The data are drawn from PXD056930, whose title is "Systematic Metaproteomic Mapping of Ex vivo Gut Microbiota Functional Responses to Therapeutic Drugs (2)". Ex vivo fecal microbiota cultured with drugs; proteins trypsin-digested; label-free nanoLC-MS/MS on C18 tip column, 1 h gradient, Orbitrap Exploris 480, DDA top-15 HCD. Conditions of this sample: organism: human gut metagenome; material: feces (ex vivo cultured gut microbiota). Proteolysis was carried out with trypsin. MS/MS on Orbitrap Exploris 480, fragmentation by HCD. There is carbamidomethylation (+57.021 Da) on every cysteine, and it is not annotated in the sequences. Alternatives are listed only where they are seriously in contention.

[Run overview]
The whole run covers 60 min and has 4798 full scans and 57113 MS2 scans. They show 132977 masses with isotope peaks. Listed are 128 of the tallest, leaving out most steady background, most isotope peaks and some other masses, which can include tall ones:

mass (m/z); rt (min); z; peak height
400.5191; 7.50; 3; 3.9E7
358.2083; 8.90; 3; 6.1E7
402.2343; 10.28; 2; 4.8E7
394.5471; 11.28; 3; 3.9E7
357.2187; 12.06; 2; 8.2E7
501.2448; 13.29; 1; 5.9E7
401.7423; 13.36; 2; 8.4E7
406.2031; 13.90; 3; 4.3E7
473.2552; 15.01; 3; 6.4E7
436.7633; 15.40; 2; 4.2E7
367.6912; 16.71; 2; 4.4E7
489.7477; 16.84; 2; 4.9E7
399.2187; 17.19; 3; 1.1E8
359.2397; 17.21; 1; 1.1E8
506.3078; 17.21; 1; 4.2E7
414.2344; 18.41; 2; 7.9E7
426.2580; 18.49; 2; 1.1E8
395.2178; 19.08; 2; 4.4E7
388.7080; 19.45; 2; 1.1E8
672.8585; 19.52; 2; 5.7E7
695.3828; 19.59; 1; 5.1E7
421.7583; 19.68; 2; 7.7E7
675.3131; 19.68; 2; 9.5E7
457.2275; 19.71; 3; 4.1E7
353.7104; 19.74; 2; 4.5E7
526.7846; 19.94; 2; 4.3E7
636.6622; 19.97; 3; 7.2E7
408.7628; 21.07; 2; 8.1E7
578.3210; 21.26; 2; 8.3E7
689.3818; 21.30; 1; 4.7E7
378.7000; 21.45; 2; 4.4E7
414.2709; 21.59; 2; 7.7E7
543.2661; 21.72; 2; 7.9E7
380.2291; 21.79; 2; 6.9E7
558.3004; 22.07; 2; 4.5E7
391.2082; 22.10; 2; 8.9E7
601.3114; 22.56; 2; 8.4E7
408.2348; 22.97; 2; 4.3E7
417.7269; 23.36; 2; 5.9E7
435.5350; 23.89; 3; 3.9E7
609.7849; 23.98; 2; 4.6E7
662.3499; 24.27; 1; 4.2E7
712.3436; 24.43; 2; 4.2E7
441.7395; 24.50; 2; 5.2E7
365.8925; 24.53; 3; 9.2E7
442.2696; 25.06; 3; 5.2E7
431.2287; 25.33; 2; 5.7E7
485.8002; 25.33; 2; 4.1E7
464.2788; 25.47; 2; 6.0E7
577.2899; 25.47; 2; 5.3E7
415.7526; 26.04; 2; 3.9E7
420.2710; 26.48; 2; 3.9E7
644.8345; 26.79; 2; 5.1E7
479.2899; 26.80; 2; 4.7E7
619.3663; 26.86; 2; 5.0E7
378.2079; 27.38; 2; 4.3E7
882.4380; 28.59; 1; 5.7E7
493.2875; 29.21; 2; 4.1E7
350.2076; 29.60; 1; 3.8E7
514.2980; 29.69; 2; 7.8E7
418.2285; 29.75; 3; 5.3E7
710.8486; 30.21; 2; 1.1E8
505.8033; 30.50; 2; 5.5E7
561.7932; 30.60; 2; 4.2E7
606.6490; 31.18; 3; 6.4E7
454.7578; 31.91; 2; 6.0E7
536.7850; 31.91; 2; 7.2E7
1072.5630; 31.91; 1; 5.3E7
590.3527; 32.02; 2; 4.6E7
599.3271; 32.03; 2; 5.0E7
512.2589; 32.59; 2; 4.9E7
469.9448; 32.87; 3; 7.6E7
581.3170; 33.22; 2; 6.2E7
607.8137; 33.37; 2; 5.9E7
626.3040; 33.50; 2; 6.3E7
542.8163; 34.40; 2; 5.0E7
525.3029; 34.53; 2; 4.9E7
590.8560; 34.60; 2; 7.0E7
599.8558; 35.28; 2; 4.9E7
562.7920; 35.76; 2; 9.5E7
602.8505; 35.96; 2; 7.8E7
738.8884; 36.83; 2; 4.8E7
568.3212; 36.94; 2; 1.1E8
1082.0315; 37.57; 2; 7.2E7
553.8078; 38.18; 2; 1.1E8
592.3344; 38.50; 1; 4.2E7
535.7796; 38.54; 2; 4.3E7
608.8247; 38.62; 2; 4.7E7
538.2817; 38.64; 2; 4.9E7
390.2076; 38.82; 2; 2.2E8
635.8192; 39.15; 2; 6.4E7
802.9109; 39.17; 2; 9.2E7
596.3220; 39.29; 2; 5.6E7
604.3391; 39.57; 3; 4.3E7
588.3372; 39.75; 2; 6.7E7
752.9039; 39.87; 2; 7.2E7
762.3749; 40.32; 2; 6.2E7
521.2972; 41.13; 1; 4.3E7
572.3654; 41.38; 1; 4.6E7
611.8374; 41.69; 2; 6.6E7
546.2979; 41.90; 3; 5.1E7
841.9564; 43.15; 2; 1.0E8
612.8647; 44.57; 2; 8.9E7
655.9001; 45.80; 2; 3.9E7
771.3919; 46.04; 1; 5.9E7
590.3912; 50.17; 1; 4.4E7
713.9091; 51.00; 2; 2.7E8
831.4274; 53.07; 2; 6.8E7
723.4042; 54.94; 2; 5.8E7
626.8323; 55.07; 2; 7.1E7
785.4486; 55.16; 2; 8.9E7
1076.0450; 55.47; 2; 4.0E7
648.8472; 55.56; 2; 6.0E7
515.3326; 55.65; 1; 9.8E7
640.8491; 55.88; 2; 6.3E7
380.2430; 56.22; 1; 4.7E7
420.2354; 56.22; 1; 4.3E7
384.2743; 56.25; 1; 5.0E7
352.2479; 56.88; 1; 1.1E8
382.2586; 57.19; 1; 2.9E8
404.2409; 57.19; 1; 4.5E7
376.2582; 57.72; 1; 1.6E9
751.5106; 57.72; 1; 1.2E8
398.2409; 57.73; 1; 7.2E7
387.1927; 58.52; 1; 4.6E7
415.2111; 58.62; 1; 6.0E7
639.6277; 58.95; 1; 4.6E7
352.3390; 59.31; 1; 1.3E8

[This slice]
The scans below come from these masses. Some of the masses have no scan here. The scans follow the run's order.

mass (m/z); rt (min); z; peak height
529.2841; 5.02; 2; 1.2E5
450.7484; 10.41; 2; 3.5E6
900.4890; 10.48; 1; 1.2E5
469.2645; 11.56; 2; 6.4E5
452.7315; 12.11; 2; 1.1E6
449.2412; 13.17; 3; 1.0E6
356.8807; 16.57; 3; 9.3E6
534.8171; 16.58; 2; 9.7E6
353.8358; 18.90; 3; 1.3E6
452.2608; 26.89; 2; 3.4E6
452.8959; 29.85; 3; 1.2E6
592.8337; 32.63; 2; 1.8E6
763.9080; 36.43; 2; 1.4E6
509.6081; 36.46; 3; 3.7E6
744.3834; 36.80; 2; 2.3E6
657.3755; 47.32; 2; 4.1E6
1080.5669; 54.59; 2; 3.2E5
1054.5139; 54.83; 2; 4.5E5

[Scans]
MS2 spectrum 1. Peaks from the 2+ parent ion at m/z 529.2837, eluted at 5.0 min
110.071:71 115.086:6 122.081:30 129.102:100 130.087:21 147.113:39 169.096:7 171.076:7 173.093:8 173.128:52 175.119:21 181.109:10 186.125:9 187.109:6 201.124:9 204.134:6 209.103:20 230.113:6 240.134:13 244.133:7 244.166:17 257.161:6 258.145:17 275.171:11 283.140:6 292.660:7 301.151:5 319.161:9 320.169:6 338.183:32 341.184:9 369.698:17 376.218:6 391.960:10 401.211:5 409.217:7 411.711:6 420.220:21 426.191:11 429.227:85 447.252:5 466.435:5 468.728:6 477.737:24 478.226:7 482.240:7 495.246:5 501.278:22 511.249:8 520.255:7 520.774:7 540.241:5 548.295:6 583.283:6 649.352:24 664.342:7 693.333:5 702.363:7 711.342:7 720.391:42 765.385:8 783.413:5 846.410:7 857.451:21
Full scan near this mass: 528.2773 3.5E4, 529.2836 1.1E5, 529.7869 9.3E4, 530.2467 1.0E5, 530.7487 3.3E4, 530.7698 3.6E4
Assignments: 110.071: H immonium | 129.102: y1-H2O | 130.087: y1-NH3 | 147.113: y1 | 173.093: AT internal | 173.128: a2 | 181.109: HA-CO internal | 201.124: b2 | 209.103: HA internal | 230.113: TQ internal | 257.161: y2-H2O | 258.145: y2-NH3 | 275.171: y2 | 283.140: ATQ-H2O internal | 301.151: ATQ internal | 320.169: b3-H2O | 338.183: b3 | 376.218: y3 | 409.217: b4 | 420.220: y8-H2O^2 | 429.227: y8^2 | 447.252: y4 | 520.774: precursor-NH3^2 | 548.295: y5 | 649.352: y6 | 664.342: b7-H2O | 720.391: y7 | 765.385: b8-H2O | 783.413: b8 | 857.451: y8
Putative peptide: TVHATTATQK (0.99)

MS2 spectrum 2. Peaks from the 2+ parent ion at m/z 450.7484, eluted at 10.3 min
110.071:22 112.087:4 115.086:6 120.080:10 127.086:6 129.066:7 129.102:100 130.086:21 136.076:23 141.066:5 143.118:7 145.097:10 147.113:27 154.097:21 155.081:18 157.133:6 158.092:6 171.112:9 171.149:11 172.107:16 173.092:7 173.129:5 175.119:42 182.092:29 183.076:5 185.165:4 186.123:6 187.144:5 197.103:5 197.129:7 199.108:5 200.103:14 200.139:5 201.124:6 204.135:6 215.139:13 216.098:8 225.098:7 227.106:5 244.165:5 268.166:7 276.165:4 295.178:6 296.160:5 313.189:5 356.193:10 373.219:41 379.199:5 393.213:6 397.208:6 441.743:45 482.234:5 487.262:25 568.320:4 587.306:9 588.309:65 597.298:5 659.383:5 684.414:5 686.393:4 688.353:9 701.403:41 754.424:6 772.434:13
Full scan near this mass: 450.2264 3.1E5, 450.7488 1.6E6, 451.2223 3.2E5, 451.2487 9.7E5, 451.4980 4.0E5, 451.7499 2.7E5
Assignments: 112.087: R-NH3 immonium | 158.092: y1-NH3 | 171.112: PT-CO internal | 172.107: a2 | 175.119: y1 | 182.092: b2-H2O | 183.076: b2-NH3 | 187.144: IT-CO internal | 197.129: IT-H2O internal | 199.108: PT internal | 200.103: b2 | 215.139: IT internal | 216.098: TN internal | 276.165: y2 | 295.178: b3-H2O | 296.160: b3-NH3 | 313.189: b3 | 356.193: y3-NH3 | 373.219: y3 | 397.208: b4-NH3 | 441.743: precursor-H2O^2 | 487.262: y4 | 588.309: y5 | 754.424: y7-H2O | 772.434: y7
Putative peptide: QAITNPTR (0.99)

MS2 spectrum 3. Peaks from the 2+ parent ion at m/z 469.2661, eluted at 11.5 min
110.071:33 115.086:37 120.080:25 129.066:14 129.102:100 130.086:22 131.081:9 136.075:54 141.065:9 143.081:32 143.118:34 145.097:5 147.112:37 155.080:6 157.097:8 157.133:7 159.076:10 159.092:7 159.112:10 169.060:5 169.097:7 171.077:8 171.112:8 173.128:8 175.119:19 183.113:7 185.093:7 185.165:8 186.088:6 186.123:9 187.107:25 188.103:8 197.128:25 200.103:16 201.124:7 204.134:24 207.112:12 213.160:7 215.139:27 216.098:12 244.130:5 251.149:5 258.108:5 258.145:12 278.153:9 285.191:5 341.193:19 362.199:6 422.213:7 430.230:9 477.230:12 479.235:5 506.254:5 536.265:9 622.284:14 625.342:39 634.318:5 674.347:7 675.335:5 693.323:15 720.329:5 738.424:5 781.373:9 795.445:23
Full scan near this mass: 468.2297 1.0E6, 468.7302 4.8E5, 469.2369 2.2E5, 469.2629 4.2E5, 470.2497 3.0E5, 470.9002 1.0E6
Assignments: 110.071: H immonium | 115.086: a2 | 129.102: y1-H2O | 130.086: y1-NH3 | 143.081: b2 | 147.112: y1 | 186.123: y2-H2O | 187.107: y2-NH3 | 200.103: b3 | 204.134: y2 | 341.193: y3 | 422.213: GNIH internal | 625.342: y6 | 738.424: y7 | 795.445: y8
Putative peptide: AAGIGNIHGK (0.99)

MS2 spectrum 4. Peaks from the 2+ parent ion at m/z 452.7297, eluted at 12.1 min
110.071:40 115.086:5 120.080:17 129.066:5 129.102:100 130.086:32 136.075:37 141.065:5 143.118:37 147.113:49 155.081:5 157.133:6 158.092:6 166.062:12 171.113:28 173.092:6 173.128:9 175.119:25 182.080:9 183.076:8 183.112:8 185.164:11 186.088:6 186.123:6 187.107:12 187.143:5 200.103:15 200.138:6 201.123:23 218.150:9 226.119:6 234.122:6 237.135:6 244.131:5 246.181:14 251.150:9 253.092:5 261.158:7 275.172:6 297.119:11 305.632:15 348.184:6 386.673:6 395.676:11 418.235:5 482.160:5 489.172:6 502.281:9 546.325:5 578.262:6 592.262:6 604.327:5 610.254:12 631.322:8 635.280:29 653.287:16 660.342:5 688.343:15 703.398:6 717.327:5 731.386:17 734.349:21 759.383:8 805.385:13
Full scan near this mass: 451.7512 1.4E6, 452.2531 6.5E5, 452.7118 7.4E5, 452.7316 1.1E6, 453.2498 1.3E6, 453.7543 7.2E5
Assignments: 129.102: y1-H2O | 130.086: y1-NH3 | 143.118: a2 | 147.113: y1 | 171.113: b2 | 246.181: y2 | 578.262: y5 | 635.280: y6 | 717.327: y7-NH3 | 734.349: y7 | 805.385: y8
Putative peptide: VAVGCGDVK (0.99)

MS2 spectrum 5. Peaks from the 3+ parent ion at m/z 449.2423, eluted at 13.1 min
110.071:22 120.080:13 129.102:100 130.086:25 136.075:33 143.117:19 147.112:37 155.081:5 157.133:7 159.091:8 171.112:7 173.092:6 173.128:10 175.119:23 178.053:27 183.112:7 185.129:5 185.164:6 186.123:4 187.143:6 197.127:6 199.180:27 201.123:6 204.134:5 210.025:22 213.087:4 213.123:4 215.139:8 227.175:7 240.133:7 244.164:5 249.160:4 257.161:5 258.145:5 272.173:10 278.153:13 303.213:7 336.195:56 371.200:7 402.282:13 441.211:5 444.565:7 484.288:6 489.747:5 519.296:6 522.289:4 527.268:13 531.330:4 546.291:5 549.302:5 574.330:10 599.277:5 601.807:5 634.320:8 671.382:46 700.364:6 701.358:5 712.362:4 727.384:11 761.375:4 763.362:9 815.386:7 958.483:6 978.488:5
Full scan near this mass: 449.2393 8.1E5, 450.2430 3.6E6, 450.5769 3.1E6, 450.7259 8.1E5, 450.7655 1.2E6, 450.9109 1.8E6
Assignments: 120.080: b2-NH3^2 | 175.119: y1 | 257.161: y4-H2O^2 | 303.213: y2 | 371.200: b3 | 402.282: y3 | 484.288: b4 | 531.330: y4 | 700.364: b6 | 761.375: y6 | 815.386: b7 | 958.483: y8-NH3
Putative peptide: VRDLTDDEVKR (0.90)

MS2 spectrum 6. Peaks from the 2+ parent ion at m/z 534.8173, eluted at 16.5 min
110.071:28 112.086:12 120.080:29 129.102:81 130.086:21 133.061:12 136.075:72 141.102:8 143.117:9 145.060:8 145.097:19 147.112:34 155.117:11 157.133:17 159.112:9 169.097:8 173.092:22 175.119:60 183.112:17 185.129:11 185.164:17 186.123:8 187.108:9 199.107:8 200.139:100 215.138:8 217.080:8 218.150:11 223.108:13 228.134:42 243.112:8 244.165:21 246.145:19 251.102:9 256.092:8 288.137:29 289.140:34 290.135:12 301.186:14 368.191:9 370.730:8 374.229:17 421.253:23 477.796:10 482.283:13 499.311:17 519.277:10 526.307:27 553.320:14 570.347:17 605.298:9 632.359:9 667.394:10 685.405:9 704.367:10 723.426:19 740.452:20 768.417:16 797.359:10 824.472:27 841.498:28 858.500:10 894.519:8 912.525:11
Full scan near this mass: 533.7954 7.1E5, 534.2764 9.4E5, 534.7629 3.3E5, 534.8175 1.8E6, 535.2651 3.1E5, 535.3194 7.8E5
Assignments: 112.086: R-NH3 immonium | 175.119: y1 | 200.139: a2 | 228.134: b2 | 301.186: a3 | 368.191: b4-H2O | 370.730: y7^2 | 421.253: y8^2 | 477.796: y9^2 | 482.283: y4-NH3 | 499.311: y4 | 526.307: precursor-NH3^2 | 553.320: y5-NH3 | 570.347: y5 | 723.426: y7-NH3 | 740.452: y7 | 824.472: y8-NH3 | 841.498: y8 | 894.519: b9
Putative peptide: NLTGIAPARR (0.99)

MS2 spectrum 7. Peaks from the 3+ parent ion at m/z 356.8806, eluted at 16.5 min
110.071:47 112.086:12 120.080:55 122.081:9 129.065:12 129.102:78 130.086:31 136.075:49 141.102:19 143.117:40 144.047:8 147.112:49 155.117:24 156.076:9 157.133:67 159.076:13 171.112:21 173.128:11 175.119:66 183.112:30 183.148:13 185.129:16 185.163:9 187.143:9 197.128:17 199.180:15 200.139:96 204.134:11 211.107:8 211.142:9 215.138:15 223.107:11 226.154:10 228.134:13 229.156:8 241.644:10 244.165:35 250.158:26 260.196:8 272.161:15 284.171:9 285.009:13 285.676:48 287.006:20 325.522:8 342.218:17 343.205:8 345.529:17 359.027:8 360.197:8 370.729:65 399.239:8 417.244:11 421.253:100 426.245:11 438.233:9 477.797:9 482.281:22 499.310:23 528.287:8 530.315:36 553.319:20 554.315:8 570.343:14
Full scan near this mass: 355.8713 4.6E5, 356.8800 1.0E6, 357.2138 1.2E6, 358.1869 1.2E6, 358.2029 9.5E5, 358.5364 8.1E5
The same neutral mass as scan 6, at another charge and at about the same time. Recurring here: scan 6's b2, y1, y4, y5, y7^2, y8^2 and y9^2.
Assignments: 112.086: R-NH3 immonium | 175.119: y1 | 200.139: a2 | 211.107: b2-NH3 | 228.134: b2 | 241.644: y4-NH3^2 | 250.158: y4^2 | 272.161: LTG internal | 285.676: y5^2 | 342.218: y6^2 | 370.729: y7^2 | 421.253: y8^2 | 477.797: y9^2 | 482.281: y4-NH3 | 499.310: y4 | 553.319: y5-NH3 | 570.343: y5
Putative peptide: NLTGIAPARR (0.99)

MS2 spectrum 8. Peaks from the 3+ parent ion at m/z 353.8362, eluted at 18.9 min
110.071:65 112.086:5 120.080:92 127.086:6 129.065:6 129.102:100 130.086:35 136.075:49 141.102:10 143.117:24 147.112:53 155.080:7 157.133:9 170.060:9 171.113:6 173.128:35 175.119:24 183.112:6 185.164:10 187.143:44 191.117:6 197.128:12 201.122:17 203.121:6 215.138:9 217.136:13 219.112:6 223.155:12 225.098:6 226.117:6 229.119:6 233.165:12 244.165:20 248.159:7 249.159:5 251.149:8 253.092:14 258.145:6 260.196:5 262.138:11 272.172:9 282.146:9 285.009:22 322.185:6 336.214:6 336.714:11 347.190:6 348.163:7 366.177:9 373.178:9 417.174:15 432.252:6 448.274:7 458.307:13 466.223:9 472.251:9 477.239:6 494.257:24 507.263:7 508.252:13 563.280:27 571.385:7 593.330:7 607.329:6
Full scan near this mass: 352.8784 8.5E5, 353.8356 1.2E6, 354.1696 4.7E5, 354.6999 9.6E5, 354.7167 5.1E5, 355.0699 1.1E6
Assignments: 110.071: H immonium | 120.080: F immonium | 129.102: y1-H2O | 130.086: y1-NH3 | 147.112: y1 | 217.136: a2 | 262.138: y2 | 282.146: y5^2 | 348.163: precursor-NH3^3 | 366.177: LDH internal | 417.174: PGFD internal | 466.223: y4 | 563.280: y5
Putative peptide: MLDHPGFDK (0.95)

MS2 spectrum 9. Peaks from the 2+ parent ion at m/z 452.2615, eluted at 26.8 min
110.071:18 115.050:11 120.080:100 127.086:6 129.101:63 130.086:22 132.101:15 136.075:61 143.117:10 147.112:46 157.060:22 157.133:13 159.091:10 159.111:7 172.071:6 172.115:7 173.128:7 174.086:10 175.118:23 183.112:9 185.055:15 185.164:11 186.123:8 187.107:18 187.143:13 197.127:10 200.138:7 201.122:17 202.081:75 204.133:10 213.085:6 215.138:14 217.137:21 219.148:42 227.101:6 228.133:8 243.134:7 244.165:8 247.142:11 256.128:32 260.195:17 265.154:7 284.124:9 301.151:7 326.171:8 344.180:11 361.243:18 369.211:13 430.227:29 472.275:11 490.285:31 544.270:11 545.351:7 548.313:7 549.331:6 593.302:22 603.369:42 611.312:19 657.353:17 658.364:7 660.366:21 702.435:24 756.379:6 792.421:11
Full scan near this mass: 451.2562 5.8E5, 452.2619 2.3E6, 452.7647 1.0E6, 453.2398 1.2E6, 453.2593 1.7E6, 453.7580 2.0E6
Assignments: 129.101: y1-H2O | 130.086: y1-NH3 | 147.112: y1 | 174.086: a2 | 185.055: b2-NH3 | 202.081: b2 | 260.195: y2 | 284.124: b3-NH3 | 301.151: b3 | 326.171: LET-H2O internal | 344.180: LET internal | 361.243: y3 | 472.275: y4-H2O | 490.285: y4 | 603.369: y5 | 702.435: y6
Putative peptide: SNVLETLK (0.99)

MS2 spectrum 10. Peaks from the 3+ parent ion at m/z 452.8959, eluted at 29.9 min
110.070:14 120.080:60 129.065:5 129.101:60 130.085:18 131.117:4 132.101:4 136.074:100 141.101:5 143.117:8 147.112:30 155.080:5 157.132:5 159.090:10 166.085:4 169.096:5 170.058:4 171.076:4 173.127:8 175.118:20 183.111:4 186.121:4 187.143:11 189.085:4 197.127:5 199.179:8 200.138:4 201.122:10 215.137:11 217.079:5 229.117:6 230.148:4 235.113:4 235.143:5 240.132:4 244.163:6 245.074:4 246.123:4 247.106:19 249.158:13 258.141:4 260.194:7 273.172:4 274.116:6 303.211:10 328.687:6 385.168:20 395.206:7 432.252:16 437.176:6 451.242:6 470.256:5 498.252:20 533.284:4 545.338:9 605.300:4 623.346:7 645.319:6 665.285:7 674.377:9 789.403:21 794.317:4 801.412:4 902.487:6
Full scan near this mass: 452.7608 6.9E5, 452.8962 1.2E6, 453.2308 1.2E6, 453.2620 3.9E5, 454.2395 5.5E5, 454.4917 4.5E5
Assignments: 136.074: Y immonium | 175.118: y1 | 273.172: y4^2 | 274.116: b2-H2O | 303.211: y2 | 328.687: y5-H2O^2 | 395.206: y6^2 | 432.252: y3 | 437.176: b3-H2O | 545.338: y4 | 665.285: b5-H2O | 674.377: y5 | 789.403: y6 | 902.487: y7
Putative peptide: QYYLDEIEKR (0.99)

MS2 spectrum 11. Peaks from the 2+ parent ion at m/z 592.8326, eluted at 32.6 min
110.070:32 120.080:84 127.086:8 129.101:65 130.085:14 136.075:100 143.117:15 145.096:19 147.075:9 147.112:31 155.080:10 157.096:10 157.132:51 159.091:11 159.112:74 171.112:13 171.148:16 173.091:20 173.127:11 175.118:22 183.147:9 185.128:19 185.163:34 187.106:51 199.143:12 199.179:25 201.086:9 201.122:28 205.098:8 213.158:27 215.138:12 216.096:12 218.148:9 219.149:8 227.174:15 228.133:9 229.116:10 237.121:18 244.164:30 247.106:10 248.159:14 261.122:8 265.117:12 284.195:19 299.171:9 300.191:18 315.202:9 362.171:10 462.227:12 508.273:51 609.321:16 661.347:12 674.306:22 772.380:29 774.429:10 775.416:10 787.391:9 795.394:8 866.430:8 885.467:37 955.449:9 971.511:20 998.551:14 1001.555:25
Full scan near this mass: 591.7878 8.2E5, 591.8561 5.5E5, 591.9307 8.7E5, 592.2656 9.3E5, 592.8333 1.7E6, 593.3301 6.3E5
Assignments: 129.101: y1-H2O | 130.085: y1-NH3 | 136.075: Y immonium | 147.112: y1 | 159.112: a2 | 187.106: b2 | 248.159: y2 | 300.191: b3 | 362.171: YTP internal | 508.273: y4 | 609.321: y5 | 772.380: y6 | 774.429: b7 | 885.467: y7 | 998.551: y8
Putative peptide: SVILYTPYTK (0.99)

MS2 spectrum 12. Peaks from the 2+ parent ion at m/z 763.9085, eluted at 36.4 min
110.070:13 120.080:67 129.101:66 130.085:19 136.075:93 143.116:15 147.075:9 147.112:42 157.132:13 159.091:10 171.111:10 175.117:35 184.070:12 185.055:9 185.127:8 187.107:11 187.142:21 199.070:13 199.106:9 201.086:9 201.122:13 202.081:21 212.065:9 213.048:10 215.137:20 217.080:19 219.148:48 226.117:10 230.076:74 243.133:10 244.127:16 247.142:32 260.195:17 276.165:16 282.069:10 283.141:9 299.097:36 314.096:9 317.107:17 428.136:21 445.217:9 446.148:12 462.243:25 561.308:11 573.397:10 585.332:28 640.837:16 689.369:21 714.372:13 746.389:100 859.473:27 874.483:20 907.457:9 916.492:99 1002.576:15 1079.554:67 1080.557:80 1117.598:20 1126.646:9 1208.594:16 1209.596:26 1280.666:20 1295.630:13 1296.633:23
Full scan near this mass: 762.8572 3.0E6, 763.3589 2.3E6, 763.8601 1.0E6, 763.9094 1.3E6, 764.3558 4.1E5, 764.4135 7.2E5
Assignments: 120.080: F immonium | 129.101: y1-H2O | 130.085: y1-NH3 | 136.075: Y immonium | 147.112: y1 | 219.148: a2 | 247.142: b2 | 260.195: y2 | 573.397: y5 | 640.837: y11^2 | 714.372: y12^2 | 874.483: y8 | 1002.576: y9 | 1117.598: y10 | 1280.666: y11
Putative peptide: VFYDKDADLSLIK (0.99)

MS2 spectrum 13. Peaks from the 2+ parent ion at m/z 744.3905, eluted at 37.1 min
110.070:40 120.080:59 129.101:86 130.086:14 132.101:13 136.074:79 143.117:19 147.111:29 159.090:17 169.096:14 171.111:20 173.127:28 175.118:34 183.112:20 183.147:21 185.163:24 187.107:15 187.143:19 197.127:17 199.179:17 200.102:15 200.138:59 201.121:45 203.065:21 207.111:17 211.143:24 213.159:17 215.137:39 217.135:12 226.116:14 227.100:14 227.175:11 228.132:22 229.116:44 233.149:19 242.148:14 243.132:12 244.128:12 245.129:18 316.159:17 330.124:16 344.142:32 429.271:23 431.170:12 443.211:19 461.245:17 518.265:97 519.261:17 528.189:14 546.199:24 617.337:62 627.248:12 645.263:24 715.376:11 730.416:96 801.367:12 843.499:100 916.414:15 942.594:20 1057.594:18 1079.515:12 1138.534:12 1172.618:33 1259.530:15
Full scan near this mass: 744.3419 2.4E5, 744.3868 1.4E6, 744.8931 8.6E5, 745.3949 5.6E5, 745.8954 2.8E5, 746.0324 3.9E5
Assignments: 175.118: y1 | 203.065: b2 | 330.124: DDV internal | 344.142: DID internal | 431.170: b4 | 443.211: IDDV internal | 461.245: y4 | 518.265: y5 | 528.189: b5-H2O | 546.199: b5 | 617.337: y6 | 645.263: b6 | 730.416: y7 | 843.499: y8 | 1057.594: y10 | 1172.618: y11
Putative peptide: SDIDDVILVGGQTR (0.99)

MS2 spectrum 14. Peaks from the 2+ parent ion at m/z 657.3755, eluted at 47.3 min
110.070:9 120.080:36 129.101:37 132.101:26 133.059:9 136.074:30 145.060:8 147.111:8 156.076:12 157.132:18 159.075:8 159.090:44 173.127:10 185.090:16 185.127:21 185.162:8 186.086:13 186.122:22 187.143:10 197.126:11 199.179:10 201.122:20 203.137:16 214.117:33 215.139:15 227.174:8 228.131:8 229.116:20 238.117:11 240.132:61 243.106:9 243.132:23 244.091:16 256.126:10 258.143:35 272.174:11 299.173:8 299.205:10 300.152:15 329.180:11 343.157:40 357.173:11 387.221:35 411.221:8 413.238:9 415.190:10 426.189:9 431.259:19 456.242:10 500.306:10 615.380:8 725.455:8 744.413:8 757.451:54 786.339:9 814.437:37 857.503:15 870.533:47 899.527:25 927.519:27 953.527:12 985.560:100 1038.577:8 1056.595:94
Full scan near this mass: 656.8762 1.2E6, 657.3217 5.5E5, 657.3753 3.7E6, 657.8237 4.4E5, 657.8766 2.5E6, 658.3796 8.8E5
Assignments: 133.059: y1 | 186.122: a2 | 214.117: b2 | 228.131: y2-H2O | 229.116: y2-NH3 | 343.157: b3 | 431.259: y4 | 456.242: b4 | 615.380: y6 | 744.413: y7 | 857.503: y8
Putative peptide: VNEIIEAIGKLN selected as M+1 (0.90)

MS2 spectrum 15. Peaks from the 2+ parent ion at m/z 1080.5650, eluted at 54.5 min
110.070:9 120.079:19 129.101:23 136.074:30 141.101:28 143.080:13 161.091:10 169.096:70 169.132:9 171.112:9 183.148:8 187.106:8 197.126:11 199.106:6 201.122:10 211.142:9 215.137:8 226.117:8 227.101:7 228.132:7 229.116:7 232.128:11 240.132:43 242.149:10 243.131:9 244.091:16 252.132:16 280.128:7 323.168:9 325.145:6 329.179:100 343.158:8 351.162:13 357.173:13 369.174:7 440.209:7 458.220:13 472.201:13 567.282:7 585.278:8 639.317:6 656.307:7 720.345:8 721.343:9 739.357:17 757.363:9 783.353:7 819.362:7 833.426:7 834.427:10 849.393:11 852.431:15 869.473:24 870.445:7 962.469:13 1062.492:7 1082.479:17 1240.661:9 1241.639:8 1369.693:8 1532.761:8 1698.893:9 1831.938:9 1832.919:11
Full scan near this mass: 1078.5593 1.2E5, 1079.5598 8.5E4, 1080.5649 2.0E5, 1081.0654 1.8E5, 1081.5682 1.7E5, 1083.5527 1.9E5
Assignments: 136.074: Y immonium | 143.080: y2-H2O | 161.091: y2 | 201.122: a2 | 229.116: b2 | 232.128: y3 | 240.132: PAA internal | 325.145: b3-H2O | 329.179: y4 | 343.158: b3 | 357.173: NEL internal | 369.174: EPAA internal | 440.209: y5-H2O | 458.220: y5 | 472.201: b4 | 567.282: b5-H2O | 585.278: b5 | 656.307: b6 | 739.357: b7-H2O | 757.363: b7 | 852.431: b8-H2O | 870.445: b8 | 1240.661: b11 | 1369.693: b12 | 1532.761: b13 | 1831.938: b16
Putative peptide: EVNELATILKEEYGIEPAAA (0.90)

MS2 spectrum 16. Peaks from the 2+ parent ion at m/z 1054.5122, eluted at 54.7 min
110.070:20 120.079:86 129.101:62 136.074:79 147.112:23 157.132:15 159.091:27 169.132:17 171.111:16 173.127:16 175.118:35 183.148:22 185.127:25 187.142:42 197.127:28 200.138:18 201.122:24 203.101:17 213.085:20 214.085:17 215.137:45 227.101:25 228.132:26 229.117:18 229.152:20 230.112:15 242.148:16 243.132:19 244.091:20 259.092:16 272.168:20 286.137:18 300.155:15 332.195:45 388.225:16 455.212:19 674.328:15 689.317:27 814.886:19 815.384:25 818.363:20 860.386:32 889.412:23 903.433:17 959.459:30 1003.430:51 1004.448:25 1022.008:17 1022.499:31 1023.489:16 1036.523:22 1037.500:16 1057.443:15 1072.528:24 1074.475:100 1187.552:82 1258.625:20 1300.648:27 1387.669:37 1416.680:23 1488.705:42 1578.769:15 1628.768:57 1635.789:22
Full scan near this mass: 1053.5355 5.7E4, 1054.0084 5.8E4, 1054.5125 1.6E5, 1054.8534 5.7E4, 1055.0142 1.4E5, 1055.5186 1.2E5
Assignments: 120.079: F immonium | 157.132: a2 | 159.091: W immonium | 175.118: y1 | 185.127: b2 | 272.168: y2 | 286.137: VGE internal | 332.195: b3 | 674.328: y6 | 814.886: y15^2 | 815.384: y15^2 iso1 | 860.386: y8 | 959.459: y9 | 1072.528: y10 | 1258.625: y11 | 1416.680: y13 | 1628.768: y15
Putative peptide: ALFM[Oxidation]PN[Deamidated]GTWIVGEMAEAPR selected as M+1 (0.90)

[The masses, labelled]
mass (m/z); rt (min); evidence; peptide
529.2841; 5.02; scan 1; TVHATTATQK
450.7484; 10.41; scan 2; QAITNPTR
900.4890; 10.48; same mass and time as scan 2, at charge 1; QAITNPTR
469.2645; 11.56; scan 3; AAGIGNIHGK
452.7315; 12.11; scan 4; VAVGCGDVK
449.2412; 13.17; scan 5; VRDLTDDEVKR
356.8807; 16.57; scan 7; NLTGIAPARR
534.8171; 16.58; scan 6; NLTGIAPARR
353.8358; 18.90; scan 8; MLDHPGFDK
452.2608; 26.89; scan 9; SNVLETLK
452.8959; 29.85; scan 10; QYYLDEIEKR
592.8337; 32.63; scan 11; SVILYTPYTK
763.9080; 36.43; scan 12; VFYDKDADLSLIK
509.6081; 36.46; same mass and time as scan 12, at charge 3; VFYDKDADLSLIK
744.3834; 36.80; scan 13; SDIDDVILVGGQTR
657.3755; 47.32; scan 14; VNEIIEAIGKLN selected as M+1
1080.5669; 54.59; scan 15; EVNELATILKEEYGIEPAAA
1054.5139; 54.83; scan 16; ALFM[Oxidation]PN[Deamidated]GTWIVGEMAEAPR selected as M+1